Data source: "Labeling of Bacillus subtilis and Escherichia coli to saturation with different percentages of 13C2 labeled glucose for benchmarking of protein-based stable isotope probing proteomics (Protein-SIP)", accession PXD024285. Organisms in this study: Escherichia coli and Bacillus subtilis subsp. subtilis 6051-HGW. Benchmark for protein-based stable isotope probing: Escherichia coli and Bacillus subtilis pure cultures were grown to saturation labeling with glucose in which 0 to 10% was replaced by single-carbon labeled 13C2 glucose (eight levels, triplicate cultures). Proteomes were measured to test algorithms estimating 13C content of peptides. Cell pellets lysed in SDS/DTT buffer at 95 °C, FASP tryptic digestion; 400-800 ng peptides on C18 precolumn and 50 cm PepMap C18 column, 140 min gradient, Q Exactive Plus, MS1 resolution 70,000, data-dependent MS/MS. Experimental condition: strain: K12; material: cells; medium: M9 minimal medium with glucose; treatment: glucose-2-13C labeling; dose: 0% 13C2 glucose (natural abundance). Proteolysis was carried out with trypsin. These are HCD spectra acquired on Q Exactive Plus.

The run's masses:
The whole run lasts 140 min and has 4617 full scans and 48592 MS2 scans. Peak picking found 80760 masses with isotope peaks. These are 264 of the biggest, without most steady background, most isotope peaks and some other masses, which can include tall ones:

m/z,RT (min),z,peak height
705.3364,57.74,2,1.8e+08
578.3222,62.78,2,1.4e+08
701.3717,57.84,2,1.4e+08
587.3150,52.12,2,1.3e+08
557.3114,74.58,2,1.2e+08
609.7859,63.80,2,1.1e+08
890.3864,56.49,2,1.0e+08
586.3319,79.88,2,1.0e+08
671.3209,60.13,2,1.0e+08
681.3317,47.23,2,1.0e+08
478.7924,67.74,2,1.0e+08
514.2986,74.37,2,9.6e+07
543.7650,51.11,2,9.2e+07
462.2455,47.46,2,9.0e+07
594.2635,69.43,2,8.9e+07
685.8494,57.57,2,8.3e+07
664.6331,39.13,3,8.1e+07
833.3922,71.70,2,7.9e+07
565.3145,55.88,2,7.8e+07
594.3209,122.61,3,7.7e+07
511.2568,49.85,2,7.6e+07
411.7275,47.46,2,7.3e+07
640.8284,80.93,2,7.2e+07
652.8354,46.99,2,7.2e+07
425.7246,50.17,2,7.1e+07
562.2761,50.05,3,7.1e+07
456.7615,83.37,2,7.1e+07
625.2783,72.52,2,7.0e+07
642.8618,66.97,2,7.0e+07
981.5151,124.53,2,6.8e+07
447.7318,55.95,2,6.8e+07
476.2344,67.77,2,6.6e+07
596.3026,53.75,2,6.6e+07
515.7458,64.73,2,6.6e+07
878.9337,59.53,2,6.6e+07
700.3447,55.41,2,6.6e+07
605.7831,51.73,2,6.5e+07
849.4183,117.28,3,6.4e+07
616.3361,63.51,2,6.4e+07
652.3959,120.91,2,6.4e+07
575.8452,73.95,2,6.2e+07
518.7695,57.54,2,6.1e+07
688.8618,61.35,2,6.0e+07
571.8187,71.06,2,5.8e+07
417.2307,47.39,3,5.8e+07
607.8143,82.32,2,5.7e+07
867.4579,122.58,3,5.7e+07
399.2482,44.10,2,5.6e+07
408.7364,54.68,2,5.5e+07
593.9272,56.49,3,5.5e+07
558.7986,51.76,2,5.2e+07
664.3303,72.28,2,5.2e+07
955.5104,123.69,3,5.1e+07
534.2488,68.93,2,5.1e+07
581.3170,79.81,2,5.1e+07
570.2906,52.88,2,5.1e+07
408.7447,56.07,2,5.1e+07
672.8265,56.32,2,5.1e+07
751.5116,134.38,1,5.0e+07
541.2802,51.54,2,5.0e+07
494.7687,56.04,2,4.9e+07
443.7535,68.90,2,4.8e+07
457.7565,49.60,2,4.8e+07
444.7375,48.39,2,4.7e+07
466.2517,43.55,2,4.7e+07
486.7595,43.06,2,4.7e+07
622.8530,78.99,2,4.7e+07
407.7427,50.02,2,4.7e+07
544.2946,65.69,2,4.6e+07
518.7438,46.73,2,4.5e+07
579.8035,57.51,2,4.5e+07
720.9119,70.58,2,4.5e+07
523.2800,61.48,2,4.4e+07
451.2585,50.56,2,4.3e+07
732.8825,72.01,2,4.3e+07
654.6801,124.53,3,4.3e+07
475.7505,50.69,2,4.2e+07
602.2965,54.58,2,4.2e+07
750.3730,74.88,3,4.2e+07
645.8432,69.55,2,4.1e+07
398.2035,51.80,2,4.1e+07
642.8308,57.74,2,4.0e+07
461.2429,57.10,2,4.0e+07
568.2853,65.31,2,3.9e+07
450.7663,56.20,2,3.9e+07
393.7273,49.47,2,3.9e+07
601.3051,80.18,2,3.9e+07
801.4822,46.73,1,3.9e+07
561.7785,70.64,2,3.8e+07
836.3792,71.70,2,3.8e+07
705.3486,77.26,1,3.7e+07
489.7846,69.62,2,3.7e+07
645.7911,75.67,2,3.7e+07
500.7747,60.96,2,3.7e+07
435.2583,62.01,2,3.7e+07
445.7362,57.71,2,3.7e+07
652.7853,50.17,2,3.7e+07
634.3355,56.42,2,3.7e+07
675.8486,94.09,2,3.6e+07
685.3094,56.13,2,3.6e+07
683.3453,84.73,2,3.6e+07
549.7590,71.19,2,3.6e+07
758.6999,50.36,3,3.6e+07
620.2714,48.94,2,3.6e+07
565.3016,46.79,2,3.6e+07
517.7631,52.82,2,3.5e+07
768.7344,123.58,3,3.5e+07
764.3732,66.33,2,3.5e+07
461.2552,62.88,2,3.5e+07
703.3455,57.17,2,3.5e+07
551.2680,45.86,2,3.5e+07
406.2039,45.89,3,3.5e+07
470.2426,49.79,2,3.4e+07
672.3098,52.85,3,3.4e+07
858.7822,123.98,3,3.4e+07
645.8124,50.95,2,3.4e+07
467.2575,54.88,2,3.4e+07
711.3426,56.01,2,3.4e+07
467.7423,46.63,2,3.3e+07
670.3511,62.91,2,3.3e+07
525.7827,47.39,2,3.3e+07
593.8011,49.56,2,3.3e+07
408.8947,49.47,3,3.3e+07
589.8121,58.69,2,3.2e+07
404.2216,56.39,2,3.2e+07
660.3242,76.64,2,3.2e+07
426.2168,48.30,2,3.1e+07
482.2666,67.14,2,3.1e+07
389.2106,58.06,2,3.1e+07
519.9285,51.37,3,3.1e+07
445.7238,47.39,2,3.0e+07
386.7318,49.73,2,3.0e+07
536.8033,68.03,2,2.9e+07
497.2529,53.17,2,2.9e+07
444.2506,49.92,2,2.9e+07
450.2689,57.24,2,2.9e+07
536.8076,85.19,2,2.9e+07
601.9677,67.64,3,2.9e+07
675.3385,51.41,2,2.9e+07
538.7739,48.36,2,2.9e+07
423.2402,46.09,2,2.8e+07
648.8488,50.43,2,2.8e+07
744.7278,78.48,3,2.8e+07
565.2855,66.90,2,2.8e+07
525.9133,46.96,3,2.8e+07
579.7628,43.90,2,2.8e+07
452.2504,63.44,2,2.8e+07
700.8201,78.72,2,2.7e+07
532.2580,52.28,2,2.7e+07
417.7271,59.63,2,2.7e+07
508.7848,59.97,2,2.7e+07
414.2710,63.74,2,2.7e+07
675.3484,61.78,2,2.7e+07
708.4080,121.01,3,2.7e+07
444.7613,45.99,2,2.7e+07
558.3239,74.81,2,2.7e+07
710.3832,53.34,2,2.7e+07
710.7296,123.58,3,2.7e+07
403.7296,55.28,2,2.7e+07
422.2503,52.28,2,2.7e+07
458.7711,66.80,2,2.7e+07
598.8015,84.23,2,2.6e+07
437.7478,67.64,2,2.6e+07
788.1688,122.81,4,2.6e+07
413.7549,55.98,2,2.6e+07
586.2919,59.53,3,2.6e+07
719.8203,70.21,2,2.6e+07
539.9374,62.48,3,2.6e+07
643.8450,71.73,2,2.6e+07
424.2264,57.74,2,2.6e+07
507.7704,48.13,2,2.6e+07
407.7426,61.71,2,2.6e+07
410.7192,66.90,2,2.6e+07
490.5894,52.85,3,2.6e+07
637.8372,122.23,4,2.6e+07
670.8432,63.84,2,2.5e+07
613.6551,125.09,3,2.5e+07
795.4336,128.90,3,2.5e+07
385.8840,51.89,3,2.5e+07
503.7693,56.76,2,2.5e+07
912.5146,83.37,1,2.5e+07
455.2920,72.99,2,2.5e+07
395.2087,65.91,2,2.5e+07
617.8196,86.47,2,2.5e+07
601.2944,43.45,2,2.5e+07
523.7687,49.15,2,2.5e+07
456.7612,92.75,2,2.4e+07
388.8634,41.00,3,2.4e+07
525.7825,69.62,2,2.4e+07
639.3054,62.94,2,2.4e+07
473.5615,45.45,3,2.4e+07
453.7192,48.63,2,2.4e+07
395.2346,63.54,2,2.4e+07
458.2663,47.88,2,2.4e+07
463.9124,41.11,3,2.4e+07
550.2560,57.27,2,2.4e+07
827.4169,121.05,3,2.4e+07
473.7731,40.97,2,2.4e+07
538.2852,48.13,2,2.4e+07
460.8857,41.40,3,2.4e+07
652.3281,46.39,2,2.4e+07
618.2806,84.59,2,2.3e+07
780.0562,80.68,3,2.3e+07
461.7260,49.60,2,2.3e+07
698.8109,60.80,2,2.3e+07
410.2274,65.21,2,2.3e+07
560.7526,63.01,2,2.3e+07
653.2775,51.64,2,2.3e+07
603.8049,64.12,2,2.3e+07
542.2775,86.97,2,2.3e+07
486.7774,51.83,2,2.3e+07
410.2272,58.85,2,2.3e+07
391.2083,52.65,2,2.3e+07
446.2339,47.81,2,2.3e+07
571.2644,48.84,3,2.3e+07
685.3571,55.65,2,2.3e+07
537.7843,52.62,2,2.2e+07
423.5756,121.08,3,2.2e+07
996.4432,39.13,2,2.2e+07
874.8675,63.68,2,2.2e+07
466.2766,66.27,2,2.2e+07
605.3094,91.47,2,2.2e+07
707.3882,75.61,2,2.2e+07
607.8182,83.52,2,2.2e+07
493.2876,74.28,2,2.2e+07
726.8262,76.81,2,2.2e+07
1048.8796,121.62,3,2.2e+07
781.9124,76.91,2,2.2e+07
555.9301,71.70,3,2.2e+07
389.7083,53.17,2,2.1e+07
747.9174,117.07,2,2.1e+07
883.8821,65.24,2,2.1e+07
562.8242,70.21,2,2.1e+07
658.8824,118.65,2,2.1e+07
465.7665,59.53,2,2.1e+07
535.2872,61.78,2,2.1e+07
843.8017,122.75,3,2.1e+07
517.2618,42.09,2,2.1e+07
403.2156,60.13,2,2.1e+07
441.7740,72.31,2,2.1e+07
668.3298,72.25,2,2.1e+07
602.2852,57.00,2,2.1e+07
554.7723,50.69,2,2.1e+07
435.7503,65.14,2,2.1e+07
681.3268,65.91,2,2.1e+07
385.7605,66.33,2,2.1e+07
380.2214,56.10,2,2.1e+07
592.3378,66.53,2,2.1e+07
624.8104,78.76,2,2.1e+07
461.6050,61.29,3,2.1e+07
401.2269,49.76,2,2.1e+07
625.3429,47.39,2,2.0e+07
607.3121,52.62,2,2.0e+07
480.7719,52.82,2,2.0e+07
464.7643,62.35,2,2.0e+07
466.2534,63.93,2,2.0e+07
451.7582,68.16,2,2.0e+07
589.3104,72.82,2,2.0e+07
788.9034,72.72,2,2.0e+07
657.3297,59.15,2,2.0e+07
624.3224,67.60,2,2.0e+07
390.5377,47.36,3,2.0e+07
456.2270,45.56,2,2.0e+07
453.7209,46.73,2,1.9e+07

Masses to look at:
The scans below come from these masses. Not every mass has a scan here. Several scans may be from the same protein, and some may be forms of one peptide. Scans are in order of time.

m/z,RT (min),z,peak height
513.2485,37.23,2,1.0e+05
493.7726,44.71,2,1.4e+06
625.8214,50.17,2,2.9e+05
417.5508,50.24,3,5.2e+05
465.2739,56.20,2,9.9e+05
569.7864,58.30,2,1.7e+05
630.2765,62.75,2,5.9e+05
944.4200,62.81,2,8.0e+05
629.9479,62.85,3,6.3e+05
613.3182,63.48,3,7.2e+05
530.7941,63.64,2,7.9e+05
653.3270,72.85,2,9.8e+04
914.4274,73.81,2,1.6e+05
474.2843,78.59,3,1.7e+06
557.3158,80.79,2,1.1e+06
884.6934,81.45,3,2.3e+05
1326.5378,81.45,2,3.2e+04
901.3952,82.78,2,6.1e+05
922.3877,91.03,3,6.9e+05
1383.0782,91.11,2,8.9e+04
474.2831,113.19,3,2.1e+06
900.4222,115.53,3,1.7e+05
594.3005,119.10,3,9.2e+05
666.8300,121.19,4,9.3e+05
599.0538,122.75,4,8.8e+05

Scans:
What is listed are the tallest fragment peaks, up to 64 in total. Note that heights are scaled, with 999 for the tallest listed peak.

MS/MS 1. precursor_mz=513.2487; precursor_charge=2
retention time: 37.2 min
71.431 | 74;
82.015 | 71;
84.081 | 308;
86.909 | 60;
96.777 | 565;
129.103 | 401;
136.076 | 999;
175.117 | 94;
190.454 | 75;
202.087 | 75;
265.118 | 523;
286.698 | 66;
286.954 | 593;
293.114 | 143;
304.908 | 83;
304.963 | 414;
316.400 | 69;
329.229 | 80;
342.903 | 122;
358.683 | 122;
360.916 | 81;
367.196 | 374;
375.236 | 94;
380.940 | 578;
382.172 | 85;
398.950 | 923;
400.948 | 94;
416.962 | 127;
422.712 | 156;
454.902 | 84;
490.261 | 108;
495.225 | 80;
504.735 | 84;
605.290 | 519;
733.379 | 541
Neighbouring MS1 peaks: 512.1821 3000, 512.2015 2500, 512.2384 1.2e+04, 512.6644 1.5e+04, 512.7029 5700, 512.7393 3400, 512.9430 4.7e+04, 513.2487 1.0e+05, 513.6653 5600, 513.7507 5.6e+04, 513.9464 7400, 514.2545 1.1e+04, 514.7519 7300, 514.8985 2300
Ions assigned:
175.12  y1
375.24  y3
490.26  y4
605.29  y5
733.38  y6
367.20  y6^2+
293.11  b2
358.68  y6-NH3^2+
422.71  y7-H2O^2+
265.12  a2
504.74  prec-NH3^2+
84.08  imm(K-NH3)
136.08  imm(Y)
Likeliest peptide: YEKDDSIR, 99%
From: Ribonucleoside-diphosphate reductase 1 subunit alpha (nrdA, P00452)

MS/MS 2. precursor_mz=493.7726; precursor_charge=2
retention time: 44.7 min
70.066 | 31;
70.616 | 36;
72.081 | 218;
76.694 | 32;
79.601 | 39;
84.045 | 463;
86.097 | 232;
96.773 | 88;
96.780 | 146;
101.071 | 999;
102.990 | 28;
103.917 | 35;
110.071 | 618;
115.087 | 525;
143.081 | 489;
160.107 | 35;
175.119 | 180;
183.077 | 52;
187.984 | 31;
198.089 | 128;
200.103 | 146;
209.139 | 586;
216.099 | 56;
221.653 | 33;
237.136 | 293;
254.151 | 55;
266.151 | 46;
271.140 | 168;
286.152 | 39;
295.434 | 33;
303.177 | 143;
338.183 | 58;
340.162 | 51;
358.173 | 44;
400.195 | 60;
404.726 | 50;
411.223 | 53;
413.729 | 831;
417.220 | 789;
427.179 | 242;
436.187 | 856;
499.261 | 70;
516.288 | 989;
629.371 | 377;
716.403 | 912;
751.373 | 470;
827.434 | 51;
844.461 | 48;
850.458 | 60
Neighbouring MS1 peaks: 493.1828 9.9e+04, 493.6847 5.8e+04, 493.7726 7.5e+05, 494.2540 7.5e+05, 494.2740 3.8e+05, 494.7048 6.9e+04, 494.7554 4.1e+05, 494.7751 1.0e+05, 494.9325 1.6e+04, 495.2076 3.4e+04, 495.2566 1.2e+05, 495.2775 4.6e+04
Ions assigned:
175.12  y1
303.18  y2
417.22  y3
516.29  y4
629.37  y5
716.40  y6
844.46  y7
143.08  b2
271.14  b3
358.17  b4
286.15  y2-NH3
400.20  y3-NH3
499.26  y4-NH3
827.43  y7-NH3
413.73  y7-H2O^2+
340.16  b4-H2O
115.09  a2
198.09  int. QS-H2O
200.10  int. AQ
216.10  int. QS
72.08  imm(V)
84.05  imm(Q-NH3)
86.10  imm(L/I)
101.07  imm(Q)
Likeliest peptide: AAQSLVNQR, 99%
From: Uncharacterized protein YhiI (yhiI, P37626)

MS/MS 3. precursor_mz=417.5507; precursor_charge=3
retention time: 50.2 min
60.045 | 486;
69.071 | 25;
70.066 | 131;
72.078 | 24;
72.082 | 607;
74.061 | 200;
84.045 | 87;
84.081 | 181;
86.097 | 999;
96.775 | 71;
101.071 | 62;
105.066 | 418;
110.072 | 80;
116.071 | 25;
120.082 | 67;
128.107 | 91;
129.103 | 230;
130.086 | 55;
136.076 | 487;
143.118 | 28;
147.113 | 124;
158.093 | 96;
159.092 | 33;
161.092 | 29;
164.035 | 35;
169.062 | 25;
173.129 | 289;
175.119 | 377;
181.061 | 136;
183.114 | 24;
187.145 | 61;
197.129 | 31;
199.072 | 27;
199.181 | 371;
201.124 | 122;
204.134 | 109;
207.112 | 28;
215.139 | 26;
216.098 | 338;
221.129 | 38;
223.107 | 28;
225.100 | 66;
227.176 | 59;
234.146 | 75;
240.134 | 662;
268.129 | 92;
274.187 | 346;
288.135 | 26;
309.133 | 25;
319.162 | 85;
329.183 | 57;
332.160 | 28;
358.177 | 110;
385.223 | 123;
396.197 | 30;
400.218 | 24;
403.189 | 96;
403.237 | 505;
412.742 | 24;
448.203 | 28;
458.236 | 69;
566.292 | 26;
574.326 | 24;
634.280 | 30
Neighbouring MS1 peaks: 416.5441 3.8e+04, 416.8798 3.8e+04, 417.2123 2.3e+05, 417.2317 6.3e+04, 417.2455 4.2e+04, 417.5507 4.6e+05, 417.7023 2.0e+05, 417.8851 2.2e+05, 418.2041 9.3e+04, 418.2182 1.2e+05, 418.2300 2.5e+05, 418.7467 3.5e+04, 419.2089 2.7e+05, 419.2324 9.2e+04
Ions assigned:
147.11  y1
74.06  y1^2+
234.15  y2
458.24  y4
216.10  b2
329.18  b3
129.10  y1-H2O
130.09  y1-NH3
199.07  b2-NH3
60.05  a1
84.05  imm(Q-NH3)
84.08  imm(K-NH3)
86.10  imm(L/I)
101.07  imm(Q)
110.07  imm(H)
136.08  imm(Y)
Likeliest peptide: SQLITSYSHSK, 95%
From: Vitamin B12 transporter BtuB (btuB, P06129)

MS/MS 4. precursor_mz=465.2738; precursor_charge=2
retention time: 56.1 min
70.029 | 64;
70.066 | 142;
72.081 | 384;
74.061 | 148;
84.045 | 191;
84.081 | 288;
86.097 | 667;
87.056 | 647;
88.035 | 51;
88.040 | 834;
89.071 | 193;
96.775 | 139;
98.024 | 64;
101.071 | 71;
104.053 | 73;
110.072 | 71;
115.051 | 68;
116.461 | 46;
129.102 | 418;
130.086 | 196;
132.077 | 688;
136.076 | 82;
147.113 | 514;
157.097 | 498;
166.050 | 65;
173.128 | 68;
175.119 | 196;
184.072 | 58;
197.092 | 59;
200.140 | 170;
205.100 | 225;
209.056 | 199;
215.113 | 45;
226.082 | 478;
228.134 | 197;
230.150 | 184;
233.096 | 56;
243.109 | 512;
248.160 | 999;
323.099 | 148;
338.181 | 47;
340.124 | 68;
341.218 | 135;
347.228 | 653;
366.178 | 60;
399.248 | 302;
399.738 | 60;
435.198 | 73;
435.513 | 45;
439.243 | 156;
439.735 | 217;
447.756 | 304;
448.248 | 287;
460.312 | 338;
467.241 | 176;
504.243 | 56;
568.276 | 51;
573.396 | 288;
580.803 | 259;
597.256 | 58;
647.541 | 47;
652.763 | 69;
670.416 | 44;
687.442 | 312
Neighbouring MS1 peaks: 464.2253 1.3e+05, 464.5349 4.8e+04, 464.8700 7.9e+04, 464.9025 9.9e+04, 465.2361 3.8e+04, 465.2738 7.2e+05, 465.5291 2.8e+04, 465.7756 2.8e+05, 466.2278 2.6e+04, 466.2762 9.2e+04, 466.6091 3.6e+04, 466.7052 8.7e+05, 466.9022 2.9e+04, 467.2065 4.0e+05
Ions assigned:
147.11  y1
248.16  y2
347.23  y3
460.31  y4
573.40  y5
687.44  y6
243.11  b2
129.10  y1-H2O
130.09  y1-NH3
230.15  y2-H2O
670.42  y6-NH3
399.25  y7-H2O^2+
399.74  y7-NH3^2+
226.08  b2-NH3
340.12  b3-NH3
87.06  a1
215.11  a2
200.14  int. NL-CO
228.13  int. NL
341.22  int. NLL
72.08  imm(V)
74.06  imm(T)
84.05  imm(Q-NH3)
84.08  imm(K-NH3)
86.10  imm(L/I)
101.07  imm(Q)
Likeliest peptide: NQNLLVTK, 99%
From: Ribonucleoside-diphosphate reductase 1 subunit alpha (nrdA, P00452)

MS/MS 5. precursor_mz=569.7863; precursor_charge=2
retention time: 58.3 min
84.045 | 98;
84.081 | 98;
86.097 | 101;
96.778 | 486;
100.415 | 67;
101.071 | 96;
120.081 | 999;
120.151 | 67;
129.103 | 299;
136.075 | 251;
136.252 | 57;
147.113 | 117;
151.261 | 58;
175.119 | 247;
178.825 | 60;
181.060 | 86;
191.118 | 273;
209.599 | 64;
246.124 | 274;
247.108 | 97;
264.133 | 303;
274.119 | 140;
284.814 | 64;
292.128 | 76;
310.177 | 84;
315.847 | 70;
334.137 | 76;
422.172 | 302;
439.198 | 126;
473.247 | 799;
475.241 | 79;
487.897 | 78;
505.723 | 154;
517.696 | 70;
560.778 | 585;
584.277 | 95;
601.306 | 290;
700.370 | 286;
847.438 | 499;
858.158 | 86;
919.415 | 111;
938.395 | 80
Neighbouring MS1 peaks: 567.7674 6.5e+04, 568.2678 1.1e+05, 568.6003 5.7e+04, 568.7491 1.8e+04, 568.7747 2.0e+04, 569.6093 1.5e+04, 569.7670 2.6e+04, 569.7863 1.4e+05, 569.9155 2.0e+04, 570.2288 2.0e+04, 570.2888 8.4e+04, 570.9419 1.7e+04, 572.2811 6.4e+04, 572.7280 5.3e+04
Ions assigned:
175.12  y1
473.25  y4
601.31  y5
700.37  y6
847.44  y7
292.13  b2
439.20  b3
584.28  y5-NH3
274.12  b2-H2O
422.17  b3-NH3
101.07  a1
264.13  a2
560.78  prec-H2O^2+
84.05  imm(Q-NH3)
120.08  imm(F)
136.08  imm(Y)
Likeliest peptide: QYFVQPSNR, 99%
From: Bis(5'-nucleosyl)-tetraphosphatase, symmetrical (apaH, Q8XA15)

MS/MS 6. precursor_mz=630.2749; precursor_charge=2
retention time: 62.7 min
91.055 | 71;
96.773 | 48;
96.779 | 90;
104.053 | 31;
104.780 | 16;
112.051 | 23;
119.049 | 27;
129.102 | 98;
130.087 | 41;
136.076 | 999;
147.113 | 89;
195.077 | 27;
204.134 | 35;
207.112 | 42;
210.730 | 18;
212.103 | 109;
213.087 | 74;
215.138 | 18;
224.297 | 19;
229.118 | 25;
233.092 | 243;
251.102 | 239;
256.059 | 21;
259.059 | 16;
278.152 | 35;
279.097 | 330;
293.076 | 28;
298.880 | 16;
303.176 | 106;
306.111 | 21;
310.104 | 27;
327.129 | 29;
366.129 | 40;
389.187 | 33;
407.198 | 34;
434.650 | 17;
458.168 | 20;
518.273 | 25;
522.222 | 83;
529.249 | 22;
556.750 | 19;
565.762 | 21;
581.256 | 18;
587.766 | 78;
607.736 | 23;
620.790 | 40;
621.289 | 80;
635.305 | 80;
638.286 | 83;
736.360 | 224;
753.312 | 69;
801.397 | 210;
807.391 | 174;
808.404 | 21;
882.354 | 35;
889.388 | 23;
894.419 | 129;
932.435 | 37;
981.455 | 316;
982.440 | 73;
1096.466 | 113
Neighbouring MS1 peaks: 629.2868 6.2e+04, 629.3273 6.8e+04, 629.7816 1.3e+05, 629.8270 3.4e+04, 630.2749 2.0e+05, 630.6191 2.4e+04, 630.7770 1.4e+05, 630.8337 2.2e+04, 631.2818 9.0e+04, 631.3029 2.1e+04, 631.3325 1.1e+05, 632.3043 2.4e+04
Ions assigned:
147.11  y1
278.15  y2
407.20  y3
522.22  y4
635.31  y5
736.36  y6
807.39  y7
894.42  y8
981.46  y9
279.10  b2
366.13  b3
129.10  y1-H2O
130.09  y1-NH3
389.19  y3-H2O
251.10  a2
215.14  int. TL
229.12  int. LD
104.05  imm(M)
136.08  imm(Y)
Likeliest peptide: YDSSATLDEMK, 99%
From: Vitamin B12 transporter BtuB (btuB, P06129)

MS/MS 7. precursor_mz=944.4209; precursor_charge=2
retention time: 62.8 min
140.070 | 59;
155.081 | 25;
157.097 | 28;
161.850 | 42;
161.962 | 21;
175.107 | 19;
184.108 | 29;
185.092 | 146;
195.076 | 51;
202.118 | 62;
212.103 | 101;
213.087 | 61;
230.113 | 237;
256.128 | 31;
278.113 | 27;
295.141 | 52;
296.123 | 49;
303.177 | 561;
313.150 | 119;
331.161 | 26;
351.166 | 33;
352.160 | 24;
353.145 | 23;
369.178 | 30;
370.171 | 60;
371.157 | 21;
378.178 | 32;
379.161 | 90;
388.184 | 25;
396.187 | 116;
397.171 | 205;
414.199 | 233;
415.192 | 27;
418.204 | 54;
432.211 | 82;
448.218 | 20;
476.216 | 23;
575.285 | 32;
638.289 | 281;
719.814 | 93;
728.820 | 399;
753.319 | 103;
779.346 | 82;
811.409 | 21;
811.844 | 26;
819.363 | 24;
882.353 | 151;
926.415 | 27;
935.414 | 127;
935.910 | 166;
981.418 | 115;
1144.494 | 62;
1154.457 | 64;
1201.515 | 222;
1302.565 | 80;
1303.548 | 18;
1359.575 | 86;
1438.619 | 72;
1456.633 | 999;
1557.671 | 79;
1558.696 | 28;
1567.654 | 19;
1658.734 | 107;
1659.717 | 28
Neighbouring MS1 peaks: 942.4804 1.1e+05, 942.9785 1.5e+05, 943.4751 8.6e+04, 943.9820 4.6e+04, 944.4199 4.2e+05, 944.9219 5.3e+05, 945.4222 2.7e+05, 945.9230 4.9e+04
Ions assigned:
303.18  y2
418.20  y3
638.29  y5
753.32  y6
882.35  y7
981.42  y8
1144.49  y9
1201.52  y10
1302.57  y11
1359.58  y12
1456.63  y13
728.82  y13^2+
1557.67  y14
779.35  y14^2+
1658.73  y15
230.11  b2
331.16  b3
432.21  b4
1438.62  y13-H2O
719.81  y13-H2O^2+
212.10  b2-H2O
213.09  b2-NH3
313.15  b3-H2O
414.20  b4-H2O
1567.65  b15-H2O
202.12  a2
935.41  prec-H2O^2+
935.91  prec-NH3^2+
155.08  int. PG
256.13  int. TPG
379.16  int. GTGY
476.22  int. PGTGY
575.29  int. PGTGYV
Likeliest peptide: QTTTPGTGYVEDGYDQR, 99%
From: Vitamin B12 transporter BtuB (btuB, P06129)

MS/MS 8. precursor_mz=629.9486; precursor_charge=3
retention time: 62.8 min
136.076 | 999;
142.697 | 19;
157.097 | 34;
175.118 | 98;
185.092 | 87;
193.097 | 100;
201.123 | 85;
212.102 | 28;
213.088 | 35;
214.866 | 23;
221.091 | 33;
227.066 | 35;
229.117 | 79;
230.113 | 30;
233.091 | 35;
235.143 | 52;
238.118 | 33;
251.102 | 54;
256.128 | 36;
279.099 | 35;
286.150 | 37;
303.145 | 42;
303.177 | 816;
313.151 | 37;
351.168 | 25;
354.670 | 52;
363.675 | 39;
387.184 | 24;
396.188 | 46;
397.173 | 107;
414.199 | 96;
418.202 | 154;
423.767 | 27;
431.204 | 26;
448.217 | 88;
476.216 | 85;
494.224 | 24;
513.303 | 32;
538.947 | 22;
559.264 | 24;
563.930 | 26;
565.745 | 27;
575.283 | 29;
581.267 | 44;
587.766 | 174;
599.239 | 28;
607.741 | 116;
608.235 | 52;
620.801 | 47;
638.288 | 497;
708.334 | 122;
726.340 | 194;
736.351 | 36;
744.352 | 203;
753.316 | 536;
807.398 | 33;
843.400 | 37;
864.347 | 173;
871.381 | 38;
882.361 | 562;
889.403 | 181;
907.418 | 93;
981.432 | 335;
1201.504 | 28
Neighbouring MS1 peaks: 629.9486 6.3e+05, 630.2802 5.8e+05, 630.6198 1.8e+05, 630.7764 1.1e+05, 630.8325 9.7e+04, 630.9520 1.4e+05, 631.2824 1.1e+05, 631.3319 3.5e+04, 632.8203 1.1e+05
Same neutral mass as scan 7, at another charge and at about the same time. Recurring here: that scan's b2, y2, y3, y5, y6, y7, y8 and y10.
Ions assigned:
175.12  y1
303.18  y2
418.20  y3
581.27  y4
638.29  y5
753.32  y6
882.36  y7
981.43  y8
1201.50  y10
230.11  b2
744.35  b8
907.42  b9
286.15  y2-NH3
864.35  y7-H2O
871.38  y16-H2O^2+
212.10  b2-H2O
213.09  b2-NH3
313.15  b3-H2O
414.20  b4-H2O
726.34  b8-H2O
889.40  b9-H2O
193.10  int. GY-CO
201.12  int. VE-CO
221.09  int. GY
229.12  int. VE
238.12  int. TPG-H2O
251.10  int. YD-CO
256.13  int. TPG
279.10  int. YD
476.22  int. PGTGY
575.28  int. PGTGYV
136.08  imm(Y)
Likeliest peptide: QTTTPGTGYVEDGYDQR, 99%
From: Vitamin B12 transporter BtuB (btuB, P06129)

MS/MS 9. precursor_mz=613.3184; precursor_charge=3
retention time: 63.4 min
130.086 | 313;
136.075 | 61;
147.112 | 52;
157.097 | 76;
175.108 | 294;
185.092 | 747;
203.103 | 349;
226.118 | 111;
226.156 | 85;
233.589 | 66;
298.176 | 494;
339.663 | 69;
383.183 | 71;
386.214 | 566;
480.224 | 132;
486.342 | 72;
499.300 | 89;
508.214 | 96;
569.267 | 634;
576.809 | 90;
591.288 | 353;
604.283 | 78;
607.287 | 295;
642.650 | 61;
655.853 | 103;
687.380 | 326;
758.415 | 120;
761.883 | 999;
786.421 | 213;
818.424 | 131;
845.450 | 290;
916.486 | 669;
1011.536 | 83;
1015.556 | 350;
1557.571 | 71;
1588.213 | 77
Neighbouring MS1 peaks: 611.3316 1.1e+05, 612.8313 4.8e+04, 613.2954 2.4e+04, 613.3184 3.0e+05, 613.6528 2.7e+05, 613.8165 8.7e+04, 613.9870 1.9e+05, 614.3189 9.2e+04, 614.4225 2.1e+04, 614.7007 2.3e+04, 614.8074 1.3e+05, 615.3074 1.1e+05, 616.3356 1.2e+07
Ions assigned:
386.21  y3
499.30  y4
687.38  y6
758.42  y7
845.45  y8
916.49  y9
1015.56  y10
576.81  y11^2+
655.85  y13^2+
761.88  y15^2+
818.42  y16^2+
203.10  b2
185.09  b2-H2O
298.18  b3-H2O
175.11  a2
508.21  int. PDSAH
607.29  int. PDSAHV
Likeliest peptide: TTLPDSAHVASASTIPNR, 99%
From: Uncharacterized lipoprotein YbjP (ybjP, P75818)

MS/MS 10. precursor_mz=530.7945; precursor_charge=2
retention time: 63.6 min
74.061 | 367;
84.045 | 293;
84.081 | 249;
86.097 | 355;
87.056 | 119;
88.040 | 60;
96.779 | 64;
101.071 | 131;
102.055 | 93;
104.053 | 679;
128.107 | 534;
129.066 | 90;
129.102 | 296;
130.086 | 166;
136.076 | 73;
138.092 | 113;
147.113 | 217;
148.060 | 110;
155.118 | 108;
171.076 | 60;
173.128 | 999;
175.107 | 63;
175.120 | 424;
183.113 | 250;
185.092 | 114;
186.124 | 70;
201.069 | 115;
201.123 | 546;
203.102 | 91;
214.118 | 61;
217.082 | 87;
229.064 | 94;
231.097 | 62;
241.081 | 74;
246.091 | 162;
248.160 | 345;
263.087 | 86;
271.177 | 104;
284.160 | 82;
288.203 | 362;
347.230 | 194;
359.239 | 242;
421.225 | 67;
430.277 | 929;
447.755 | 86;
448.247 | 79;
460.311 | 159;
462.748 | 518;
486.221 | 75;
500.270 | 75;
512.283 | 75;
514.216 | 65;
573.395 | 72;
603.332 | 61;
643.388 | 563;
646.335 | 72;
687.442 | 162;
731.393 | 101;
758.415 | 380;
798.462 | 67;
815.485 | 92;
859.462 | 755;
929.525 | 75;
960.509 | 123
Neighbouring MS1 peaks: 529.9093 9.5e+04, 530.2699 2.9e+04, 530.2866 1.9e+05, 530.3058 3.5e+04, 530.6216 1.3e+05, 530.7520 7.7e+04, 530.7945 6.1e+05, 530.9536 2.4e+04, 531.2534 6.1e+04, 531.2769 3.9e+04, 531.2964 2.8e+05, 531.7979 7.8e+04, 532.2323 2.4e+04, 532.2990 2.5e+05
Relative to scan 4, the neutral mass is about 131.04 Da heavier. Recurring here: scan 4's y1, y2, y3, y4, y5 and y6.
Ions assigned:
147.11  y1
248.16  y2
347.23  y3
460.31  y4
573.40  y5
687.44  y6
815.49  y7
929.53  y8
246.09  b2
129.10  y1-H2O
130.09  y1-NH3
798.46  y7-NH3
229.06  b2-NH3
74.06  imm(T)
84.05  imm(Q-NH3)
84.08  imm(K-NH3)
86.10  imm(L/I)
87.06  imm(N)
101.07  imm(Q)
104.05  imm(M)
Likeliest peptide: MNQNLLVTK, 99%
From: Ribonucleoside-diphosphate reductase 1 subunit alpha (nrdA, P00452)

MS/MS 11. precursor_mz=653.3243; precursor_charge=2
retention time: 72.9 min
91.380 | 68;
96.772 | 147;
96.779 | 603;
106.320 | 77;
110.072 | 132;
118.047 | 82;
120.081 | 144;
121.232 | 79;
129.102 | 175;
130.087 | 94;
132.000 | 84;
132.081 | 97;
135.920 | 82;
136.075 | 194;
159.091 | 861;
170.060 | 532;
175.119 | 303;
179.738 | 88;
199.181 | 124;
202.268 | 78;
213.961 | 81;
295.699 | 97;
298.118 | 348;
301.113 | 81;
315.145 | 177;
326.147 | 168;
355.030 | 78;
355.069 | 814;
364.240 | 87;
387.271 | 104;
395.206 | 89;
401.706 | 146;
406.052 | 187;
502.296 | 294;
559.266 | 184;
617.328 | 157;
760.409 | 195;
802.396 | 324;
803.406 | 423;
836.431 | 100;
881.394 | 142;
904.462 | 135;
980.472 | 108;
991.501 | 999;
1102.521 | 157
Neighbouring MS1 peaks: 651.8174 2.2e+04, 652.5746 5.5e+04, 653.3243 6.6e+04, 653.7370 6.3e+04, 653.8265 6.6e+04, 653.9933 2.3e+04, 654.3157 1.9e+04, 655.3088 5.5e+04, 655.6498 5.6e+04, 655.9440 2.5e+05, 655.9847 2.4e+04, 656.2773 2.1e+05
Ions assigned:
175.12  y1
387.27  y3
502.30  y4
617.33  y5
904.46  y8
991.50  y9
315.15  b2
1102.52  y10-NH3
298.12  b2-NH3
159.09  imm(W)
Likeliest peptide: WQSTSVN[Deamidated]DVLR, 99%
From: Vitamin B12 transporter BtuB (btuB, P06129)

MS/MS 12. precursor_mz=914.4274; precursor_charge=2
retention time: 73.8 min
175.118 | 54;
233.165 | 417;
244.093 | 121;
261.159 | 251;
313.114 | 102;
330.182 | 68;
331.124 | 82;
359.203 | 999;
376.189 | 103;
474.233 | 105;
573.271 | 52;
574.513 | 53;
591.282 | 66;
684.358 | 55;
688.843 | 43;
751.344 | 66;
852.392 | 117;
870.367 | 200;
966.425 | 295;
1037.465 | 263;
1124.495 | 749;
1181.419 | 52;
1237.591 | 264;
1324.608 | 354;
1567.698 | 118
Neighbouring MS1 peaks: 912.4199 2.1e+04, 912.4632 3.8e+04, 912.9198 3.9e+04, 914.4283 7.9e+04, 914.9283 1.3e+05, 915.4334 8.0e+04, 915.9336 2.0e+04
Ions assigned:
175.12  y1
359.20  y3
474.23  y4
751.34  y6
852.39  y7
966.43  y8
1037.47  y9
1124.50  y10
1237.59  y11
1324.61  y12
1567.70  y14
261.16  b2
376.19  b3
591.28  b5
573.27  b5-H2O
233.17  a2
244.09  int. DQ
313.11  int. DQS-H2O
331.12  int. DQS
Likeliest peptide: FIDQSISANTNYDPSR, 99%
From: Ribonucleoside-diphosphate reductase 1 subunit alpha (nrdA, P00452)

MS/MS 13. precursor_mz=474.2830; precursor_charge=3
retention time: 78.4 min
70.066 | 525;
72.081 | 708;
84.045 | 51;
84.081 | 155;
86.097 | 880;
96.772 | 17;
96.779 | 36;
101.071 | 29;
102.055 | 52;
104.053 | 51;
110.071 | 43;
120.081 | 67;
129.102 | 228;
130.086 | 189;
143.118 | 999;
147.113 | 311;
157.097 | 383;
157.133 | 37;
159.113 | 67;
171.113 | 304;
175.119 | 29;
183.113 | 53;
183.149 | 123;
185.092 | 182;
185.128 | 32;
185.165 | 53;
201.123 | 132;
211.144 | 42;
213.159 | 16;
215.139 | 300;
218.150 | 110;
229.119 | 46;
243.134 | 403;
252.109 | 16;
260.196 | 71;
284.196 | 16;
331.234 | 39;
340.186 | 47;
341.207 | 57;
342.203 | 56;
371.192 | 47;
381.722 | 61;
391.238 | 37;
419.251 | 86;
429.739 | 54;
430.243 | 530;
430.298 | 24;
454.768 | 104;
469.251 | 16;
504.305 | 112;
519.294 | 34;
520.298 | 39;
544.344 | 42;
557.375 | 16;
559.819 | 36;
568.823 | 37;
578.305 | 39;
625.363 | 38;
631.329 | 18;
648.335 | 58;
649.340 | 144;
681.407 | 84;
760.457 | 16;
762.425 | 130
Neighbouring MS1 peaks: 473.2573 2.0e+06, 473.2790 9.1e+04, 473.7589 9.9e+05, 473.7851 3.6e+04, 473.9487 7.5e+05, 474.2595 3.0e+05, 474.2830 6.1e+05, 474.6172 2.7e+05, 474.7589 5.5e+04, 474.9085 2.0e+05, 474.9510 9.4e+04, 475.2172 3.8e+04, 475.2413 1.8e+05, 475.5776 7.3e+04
Ions assigned:
147.11  y1
218.15  y2
331.23  y3
430.30  y4
544.34  y5
681.41  y6
341.21  y6^2+
419.25  y8^2+
454.77  y9^2+
504.31  y10^2+
568.82  y11^2+
625.36  y12^2+
171.11  b2
284.20  b3
129.10  y1-H2O
130.09  y1-NH3
201.12  y2-NH3
559.82  y11-H2O^2+
429.74  b9-H2O^2+
143.12  a2
157.10  int. GV
157.13  int. LA-CO
185.13  int. LA
185.17  int. VL-CO
213.16  int. VL
215.14  int. LE-CO
229.12  int. EV
243.13  int. LE
252.11  int. HN
342.20  int. VLE
72.08  imm(V)
84.05  imm(E-H2O)
84.08  imm(K-NH3)
86.10  imm(L/I)
102.06  imm(E)
110.07  imm(H)
430.24  b9-H2O^2+ M+1
Likeliest peptide: AVLEVAGVHNVLAK selected as M+1, 90%
From: Small ribosomal subunit protein uS5 (rpsE, P0A7W3)

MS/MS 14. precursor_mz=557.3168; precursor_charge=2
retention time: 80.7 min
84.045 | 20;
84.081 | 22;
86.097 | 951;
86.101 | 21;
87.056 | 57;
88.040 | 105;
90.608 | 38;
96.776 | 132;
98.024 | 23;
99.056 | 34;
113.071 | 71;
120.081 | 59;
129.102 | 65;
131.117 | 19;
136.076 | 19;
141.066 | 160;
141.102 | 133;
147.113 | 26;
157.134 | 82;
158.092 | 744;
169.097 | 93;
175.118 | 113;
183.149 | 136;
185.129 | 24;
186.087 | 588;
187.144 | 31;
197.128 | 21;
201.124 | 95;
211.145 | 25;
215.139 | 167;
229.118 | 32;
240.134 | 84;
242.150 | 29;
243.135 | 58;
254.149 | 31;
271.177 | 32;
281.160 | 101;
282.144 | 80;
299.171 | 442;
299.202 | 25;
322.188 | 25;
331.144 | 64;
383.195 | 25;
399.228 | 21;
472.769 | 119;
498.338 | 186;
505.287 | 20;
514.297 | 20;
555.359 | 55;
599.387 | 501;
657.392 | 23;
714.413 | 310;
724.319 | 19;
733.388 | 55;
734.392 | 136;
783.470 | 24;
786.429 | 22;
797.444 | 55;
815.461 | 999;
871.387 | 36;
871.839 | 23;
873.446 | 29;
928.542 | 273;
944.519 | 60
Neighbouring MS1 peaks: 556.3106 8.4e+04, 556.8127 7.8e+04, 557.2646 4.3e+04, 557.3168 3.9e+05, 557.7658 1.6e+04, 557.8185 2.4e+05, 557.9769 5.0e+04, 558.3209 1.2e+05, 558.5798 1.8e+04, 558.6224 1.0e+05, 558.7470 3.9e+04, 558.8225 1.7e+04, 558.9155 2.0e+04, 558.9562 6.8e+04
Ions assigned:
175.12  y1
498.34  y4
599.39  y5
714.41  y6
815.46  y7
928.54  y8
186.09  b2
299.17  b3
797.44  y7-H2O
399.23  y7-H2O^2+
281.16  b3-H2O
282.14  b3-NH3
383.20  b4-NH3
87.06  a1
158.09  a2
271.18  a3
157.13  int. AI-CO
183.15  int. PL-CO
185.13  int. AI
187.14  int. IT-CO
197.13  int. IT-H2O
211.15  int. PL
215.14  int. IT
86.10  imm(L/I)
88.04  imm(D)
Likeliest peptide: NAITDTPLLR, 99%
From: Vitamin B12 transporter BtuB (btuB, P06129)

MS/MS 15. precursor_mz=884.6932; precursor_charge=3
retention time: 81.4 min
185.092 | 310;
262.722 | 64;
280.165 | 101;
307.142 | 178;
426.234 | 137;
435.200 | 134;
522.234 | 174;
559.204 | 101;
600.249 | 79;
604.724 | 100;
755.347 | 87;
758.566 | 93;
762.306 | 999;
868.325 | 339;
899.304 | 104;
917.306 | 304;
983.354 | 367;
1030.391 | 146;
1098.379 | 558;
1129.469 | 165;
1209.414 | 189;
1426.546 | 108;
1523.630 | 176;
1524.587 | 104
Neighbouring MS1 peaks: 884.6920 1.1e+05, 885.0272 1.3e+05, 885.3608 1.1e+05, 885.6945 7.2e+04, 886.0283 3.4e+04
Ions assigned:
307.14  y2
435.20  y4
522.23  y5
868.33  y8
983.35  y9
1098.38  y10
1426.55  y13
762.31  y14^2+
559.20  b6
917.31  b9
1030.39  b10
1129.47  b11
1209.41  y11-NH3
899.30  b9-H2O
185.09  int. PS
426.23  int. PSIQ
Likeliest peptide: DGAEDAQDDLVPSIQDDGC[Carbamidomethyl]ESGAC[Carbamidomethyl]K, 90%
From: Ribonucleoside-diphosphate reductase 1 subunit alpha (nrdA, P00452)

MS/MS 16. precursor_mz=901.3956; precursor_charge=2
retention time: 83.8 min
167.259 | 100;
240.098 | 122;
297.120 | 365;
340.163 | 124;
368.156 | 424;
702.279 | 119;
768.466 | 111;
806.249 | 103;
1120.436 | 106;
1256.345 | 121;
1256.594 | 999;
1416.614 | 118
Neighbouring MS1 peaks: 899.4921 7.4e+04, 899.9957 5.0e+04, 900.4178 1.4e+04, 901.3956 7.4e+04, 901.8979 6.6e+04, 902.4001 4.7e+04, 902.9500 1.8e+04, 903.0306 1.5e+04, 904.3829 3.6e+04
Ions assigned:
1256.59  y10
1416.61  y11
240.10  b2-H2O
297.12  b3-H2O
368.16  b4-H2O
Likeliest peptide: EQGAC[Carbamidomethyl]PWFNETTYAK, 60%
From: Ribonucleoside-diphosphate reductase 1 subunit alpha (nrdA, P00452), if the peptide is right

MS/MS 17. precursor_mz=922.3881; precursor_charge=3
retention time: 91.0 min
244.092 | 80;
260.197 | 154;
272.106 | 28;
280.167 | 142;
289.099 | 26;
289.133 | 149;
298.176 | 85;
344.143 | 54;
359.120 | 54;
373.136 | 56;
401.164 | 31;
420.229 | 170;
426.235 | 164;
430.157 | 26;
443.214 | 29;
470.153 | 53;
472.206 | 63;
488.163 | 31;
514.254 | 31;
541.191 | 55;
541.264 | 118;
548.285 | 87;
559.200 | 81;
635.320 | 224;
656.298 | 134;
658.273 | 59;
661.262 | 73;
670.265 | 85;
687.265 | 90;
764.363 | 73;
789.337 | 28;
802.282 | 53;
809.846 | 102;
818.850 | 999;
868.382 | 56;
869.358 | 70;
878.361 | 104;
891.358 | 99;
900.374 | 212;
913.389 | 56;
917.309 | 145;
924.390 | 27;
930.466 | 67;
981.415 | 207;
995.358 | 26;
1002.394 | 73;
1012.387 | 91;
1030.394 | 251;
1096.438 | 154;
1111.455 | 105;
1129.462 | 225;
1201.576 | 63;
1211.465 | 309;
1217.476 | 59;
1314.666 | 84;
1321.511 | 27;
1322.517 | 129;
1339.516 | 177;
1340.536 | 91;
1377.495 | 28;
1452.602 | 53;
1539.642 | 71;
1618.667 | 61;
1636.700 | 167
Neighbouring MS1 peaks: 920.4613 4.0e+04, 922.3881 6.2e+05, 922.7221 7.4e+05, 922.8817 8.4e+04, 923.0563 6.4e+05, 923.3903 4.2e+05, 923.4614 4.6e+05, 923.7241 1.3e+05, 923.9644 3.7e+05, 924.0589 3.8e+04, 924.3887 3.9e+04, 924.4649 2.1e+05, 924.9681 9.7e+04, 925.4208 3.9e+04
Relative to scan 15, the neutral mass is about 113.08 Da heavier. Recurring here: that scan's b6, b9, b10 and b11. Moved by the same mass: that scan's y2 to 420.23 (y3 here), y4 to 548.29 (y5 here), y5 to 635.32 (y6 here), y8 to 981.42 (y9 here), y9 to 1096.44 (y10 here).
Ions assigned:
260.20  y2
420.23  y3
548.29  y5
635.32  y6
764.36  y7
924.39  y8
981.42  y9
1096.44  y10
1211.47  y11
1339.52  y12
670.27  y12^2+
1452.60  y13
1539.64  y14
1636.70  y15
818.85  y15^2+
868.38  y16^2+
244.09  b3
373.14  b4
488.16  b5
559.20  b6
687.27  b7
802.28  b8
917.31  b9
1030.39  b10
1129.46  b11
1321.51  y12-H2O
661.26  y12-H2O^2+
1618.67  y15-H2O
809.85  y15-H2O^2+
470.15  b5-H2O
541.19  b6-H2O
1012.39  b10-H2O
1111.46  b11-H2O
1002.39  a10
280.17  int. PSI-H2O
289.13  int. C[Carbamidomethyl]K
298.18  int. PSI
344.14  int. DDL
359.12  int. QDD
426.24  int. PSIQ
430.16  int. DAQD
443.21  int. DDLV
472.21  int. QDDL
541.26  int. PSIQD
Likeliest peptide: DGAEDAQDDLVPSIQDDGC[Carbamidomethyl]ESGAC[Carbamidomethyl]KI, 99%
From: Ribonucleoside-diphosphate reductase 1 subunit alpha (nrdA, P00452)

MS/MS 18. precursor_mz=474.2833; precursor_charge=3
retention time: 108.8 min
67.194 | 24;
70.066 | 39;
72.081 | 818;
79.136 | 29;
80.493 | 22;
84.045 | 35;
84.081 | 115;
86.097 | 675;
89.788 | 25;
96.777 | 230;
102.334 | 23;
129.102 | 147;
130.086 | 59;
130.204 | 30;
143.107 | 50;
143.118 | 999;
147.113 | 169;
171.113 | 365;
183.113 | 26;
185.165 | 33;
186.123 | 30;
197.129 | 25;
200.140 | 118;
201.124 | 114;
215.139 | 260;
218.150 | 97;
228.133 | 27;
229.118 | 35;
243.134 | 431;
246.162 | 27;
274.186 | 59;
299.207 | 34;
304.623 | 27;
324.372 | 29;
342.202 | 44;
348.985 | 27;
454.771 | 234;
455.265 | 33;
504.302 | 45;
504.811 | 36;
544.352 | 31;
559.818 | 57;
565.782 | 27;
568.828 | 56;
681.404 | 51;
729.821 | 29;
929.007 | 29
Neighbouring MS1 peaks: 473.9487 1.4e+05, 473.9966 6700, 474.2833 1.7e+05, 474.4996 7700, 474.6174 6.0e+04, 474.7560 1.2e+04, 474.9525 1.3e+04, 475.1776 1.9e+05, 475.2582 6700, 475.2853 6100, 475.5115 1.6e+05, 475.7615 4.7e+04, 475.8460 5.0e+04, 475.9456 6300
Ions assigned:
147.11  y1
218.15  y2
544.35  y5
681.40  y6
454.77  y9^2+
504.30  y10^2+
568.83  y11^2+
171.11  b2
129.10  y1-H2O
130.09  y1-NH3
200.14  y2-H2O
201.12  y2-NH3
559.82  y11-H2O^2+
143.12  a2
215.14  int. LE-CO
228.13  int. VAG
229.12  int. EV
243.13  int. LE
342.20  int. VLE
72.08  imm(V)
84.05  imm(E-H2O)
84.08  imm(K-NH3)
86.10  imm(L/I)
Likeliest peptide: AVLEVAGVHNVLAK selected as M+1, 90%
From: Small ribosomal subunit protein uS5 (rpsE, P0A7W3)

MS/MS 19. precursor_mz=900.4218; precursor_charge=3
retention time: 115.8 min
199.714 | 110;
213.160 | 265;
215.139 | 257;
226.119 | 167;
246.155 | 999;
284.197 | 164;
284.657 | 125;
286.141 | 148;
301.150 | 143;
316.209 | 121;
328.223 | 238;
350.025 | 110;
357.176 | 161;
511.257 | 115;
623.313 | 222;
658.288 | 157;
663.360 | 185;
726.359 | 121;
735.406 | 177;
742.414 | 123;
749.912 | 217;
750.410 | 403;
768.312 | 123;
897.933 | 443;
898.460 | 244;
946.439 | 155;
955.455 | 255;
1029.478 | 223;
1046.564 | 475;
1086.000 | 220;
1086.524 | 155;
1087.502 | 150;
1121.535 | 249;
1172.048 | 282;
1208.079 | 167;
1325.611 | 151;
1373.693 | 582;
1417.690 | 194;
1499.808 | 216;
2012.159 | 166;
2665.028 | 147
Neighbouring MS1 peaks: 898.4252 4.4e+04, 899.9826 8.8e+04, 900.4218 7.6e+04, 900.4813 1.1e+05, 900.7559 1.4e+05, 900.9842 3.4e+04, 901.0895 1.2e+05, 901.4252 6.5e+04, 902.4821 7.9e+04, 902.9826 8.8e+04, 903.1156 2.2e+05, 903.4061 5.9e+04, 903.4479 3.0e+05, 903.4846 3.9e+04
Ions assigned:
246.16  y2
623.31  y5
1087.50  y9
1325.61  y11
897.93  y16^2+
955.46  y17^2+
1086.00  y19^2+
1121.54  y20^2+
1172.05  y21^2+
286.14  b3
357.18  b4
946.44  y17-H2O^2+
511.26  b6-H2O
Likeliest peptide: GVEATANFDTGPLTHTVSYDYVDAR, 90%
From: Vitamin B12 transporter BtuB (btuB, P06129)

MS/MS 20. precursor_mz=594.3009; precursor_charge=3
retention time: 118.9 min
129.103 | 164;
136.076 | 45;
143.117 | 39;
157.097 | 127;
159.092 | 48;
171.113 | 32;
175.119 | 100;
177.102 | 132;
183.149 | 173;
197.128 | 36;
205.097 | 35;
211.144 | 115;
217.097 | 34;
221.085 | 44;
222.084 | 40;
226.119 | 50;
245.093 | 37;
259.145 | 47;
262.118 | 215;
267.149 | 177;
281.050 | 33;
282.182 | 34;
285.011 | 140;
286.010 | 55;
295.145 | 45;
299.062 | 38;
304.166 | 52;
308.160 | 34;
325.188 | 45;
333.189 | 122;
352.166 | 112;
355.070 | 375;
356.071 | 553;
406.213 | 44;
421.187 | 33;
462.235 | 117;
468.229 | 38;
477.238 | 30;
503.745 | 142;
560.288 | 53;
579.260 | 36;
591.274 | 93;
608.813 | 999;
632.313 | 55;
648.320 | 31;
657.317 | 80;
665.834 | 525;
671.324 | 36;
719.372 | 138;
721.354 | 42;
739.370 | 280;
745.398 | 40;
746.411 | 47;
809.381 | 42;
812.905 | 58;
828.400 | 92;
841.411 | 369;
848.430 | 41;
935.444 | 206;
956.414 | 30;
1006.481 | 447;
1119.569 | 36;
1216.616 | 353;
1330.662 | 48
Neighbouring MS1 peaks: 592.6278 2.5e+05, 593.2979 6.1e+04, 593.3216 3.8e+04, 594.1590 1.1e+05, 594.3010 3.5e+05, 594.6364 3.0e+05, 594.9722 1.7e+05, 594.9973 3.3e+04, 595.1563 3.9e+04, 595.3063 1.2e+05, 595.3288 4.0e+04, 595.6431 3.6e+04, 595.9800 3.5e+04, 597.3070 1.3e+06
Ions assigned:
175.12  y1
333.19  y3
462.24  y4
591.27  y5
719.37  y6
935.44  y8
468.23  y8^2+
1006.48  y9
503.75  y9^2+
1119.57  y10
560.29  y10^2+
1216.62  y11
608.81  y11^2+
1330.66  y12
665.83  y12^2+
739.37  y13^2+
812.91  y14^2+
841.41  y15^2+
157.10  b2
304.17  b3
259.15  y2-NH3
657.32  y12-NH3^2+
129.10  a2
177.10  int. GF-CO
183.15  int. PI-CO
205.10  int. GF
211.14  int. PI
262.12  int. FN
267.15  int. FF-CO
282.18  int. PIA
295.15  int. FF
325.19  int. NPI
352.17  int. GFF
Likeliest peptide: VGFFNPIASEKEEGTR, 99%
From: Small ribosomal subunit protein bS16 (rpsP, P0A7T5)

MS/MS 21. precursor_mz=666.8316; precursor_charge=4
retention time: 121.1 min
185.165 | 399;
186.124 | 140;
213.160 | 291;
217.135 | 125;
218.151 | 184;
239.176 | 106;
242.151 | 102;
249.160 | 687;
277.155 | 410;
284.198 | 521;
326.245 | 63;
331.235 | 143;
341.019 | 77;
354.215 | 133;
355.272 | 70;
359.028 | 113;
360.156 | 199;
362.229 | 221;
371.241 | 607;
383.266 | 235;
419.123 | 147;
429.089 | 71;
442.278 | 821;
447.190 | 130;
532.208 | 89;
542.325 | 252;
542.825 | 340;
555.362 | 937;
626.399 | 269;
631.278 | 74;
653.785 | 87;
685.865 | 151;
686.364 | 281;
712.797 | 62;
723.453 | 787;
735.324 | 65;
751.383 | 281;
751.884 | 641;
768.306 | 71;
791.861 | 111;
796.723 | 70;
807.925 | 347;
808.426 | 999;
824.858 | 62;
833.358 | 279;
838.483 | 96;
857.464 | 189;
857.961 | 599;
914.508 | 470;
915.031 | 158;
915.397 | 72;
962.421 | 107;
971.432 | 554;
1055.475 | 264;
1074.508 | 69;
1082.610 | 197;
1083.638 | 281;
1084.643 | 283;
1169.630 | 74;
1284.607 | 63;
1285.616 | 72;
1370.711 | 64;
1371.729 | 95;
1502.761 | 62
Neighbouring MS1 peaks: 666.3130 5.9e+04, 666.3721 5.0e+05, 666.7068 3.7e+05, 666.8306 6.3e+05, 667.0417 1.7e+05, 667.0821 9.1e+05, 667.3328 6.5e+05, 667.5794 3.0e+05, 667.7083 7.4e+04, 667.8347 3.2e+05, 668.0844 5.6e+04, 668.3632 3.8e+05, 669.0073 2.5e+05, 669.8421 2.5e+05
Ions assigned:
371.24  y3
186.12  y3^2+
442.28  y4
555.36  y5
626.40  y6
723.45  y7
362.23  y7^2+
838.48  y8
1082.61  y10
1169.63  y11
796.72  y21^3+
277.16  b2
791.86  b13^2+
971.43  b16^2+
1055.48  b18^2+
354.22  y3-NH3
962.42  b16-H2O^2+
249.16  a2
242.15  int. IQ
360.16  int. PFD
447.19  int. SPFD
Likeliest peptide: IYIQNVDHC[Carbamidomethyl]NTHSPFDPAIAPVR, 90%
From: Ribonucleoside-diphosphate reductase 1 subunit alpha (nrdA, P00452)

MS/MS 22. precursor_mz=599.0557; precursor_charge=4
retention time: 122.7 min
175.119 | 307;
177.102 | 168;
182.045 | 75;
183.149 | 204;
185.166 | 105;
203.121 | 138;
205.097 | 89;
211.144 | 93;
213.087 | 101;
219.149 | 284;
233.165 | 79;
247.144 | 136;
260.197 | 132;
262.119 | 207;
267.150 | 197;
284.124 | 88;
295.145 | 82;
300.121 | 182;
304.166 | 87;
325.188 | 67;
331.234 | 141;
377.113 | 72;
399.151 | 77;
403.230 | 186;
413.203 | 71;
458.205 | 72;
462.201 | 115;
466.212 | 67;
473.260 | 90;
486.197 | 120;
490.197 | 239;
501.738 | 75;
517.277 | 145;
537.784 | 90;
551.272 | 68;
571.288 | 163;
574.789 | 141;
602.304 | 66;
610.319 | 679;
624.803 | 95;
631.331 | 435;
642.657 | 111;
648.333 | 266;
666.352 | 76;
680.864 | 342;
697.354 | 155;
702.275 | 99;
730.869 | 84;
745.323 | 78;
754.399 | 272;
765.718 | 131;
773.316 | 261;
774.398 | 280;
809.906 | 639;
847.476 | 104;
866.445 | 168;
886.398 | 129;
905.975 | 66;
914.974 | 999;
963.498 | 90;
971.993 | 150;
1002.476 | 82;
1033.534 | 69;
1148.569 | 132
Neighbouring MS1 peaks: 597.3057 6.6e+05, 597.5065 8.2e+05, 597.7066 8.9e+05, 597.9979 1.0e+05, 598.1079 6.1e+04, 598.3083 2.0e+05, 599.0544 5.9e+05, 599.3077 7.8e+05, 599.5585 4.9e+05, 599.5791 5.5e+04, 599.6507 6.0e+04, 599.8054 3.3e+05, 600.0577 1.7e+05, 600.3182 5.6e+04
Compared with scan 20, the neutral mass is about 612.31 Da heavier. Shared peaks include scan 20's b3 and y1. Shifted by that mass, divided by the ion's charge: scan 20's y8^2+ to 774.40 (y13^2+ here), y9^2+ to 809.91 (y14^2+ here), y10^2+ to 866.45 (y15^2+ here), y11^2+ to 914.97 (y16^2+ here), y12^2+ to 971.99 (y17^2+ here).
Ions assigned:
175.12  y1
403.23  y3
473.26  y8^2+
537.78  y9^2+
602.30  y10^2+
666.35  y11^2+
730.87  y12^2+
774.40  y13^2+
809.91  y14^2+
866.45  y15^2+
914.97  y16^2+
610.32  y16^3+
971.99  y17^2+
648.33  y17^3+
697.35  y18^3+
304.17  b3
905.98  y16-H2O^2+
177.10  int. GF-CO
183.15  int. PI-CO
205.10  int. GF
211.14  int. PI
262.12  int. FN
267.15  int. FF-CO
295.15  int. FF
325.19  int. NPI
466.21  int. GFFN
Likeliest peptide: VGFFNPIASEKEEGTRLDLDR, 99%
From: Small ribosomal subunit protein bS16 (rpsP, P0A7T5)

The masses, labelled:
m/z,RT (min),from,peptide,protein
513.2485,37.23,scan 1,YEKDDSIR,nrdA
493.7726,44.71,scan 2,AAQSLVNQR,yhiI
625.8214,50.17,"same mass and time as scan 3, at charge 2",SQLITSYSHSK,btuB
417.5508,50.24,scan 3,SQLITSYSHSK,btuB
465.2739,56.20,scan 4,NQNLLVTK,nrdA
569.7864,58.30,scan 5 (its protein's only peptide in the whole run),QYFVQPSNR,apaH (rests on one peptide)
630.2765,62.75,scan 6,YDSSATLDEMK,btuB
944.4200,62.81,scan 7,QTTTPGTGYVEDGYDQR,btuB
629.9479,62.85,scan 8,QTTTPGTGYVEDGYDQR,btuB
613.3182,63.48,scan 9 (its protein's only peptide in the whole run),TTLPDSAHVASASTIPNR,ybjP (rests on one peptide)
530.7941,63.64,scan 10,MNQNLLVTK,nrdA
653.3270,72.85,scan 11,WQSTSVN[Deamidated]DVLR,btuB
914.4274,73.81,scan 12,FIDQSISANTNYDPSR,nrdA
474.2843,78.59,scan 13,AVLEVAGVHNVLAK selected as M+1,rpsE
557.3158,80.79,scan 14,NAITDTPLLR,btuB
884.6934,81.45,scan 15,DGAEDAQDDLVPSIQDDGC[Carbamidomethyl]ESGAC[Carbamidomethyl]K,nrdA
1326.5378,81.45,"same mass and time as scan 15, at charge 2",DGAEDAQDDLVPSIQDDGC[Carbamidomethyl]ESGAC[Carbamidomethyl]K,nrdA
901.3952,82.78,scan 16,EQGAC[Carbamidomethyl]PWFNETTYAK (uncertain),"nrdA, if the peptide is right"
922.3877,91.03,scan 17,DGAEDAQDDLVPSIQDDGC[Carbamidomethyl]ESGAC[Carbamidomethyl]KI,nrdA
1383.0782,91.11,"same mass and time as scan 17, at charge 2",DGAEDAQDDLVPSIQDDGC[Carbamidomethyl]ESGAC[Carbamidomethyl]KI,nrdA
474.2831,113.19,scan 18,AVLEVAGVHNVLAK selected as M+1,rpsE
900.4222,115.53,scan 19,GVEATANFDTGPLTHTVSYDYVDAR,btuB
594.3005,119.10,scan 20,VGFFNPIASEKEEGTR,rpsP
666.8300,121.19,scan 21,IYIQNVDHC[Carbamidomethyl]NTHSPFDPAIAPVR,nrdA
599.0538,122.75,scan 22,VGFFNPIASEKEEGTRLDLDR,rpsP

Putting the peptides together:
- Scans 1, 4, 10, 12, 15, 17 and 21: 7 peptides of Ribonucleoside-diphosphate reductase 1 subunit alpha (nrdA, P00452). These scans cover residues 1-9, 382-389, 412-434, 688-703 and 736-761 of its 761 residues. Scan 16 may belong here too.
- Scans 3, 6, 7, 8, 11, 14 and 19: 6 peptides of Vitamin B12 transporter BtuB (btuB, P06129). These scans cover residues 57-67, 283-293, 304-314, 340-356 and 483-517 of its 614 residues.
- Scans 20 and 22: 2 peptides of Small ribosomal subunit protein bS16 (rpsP, P0A7T5). These scans cover residues 36-56 of its 82 residues.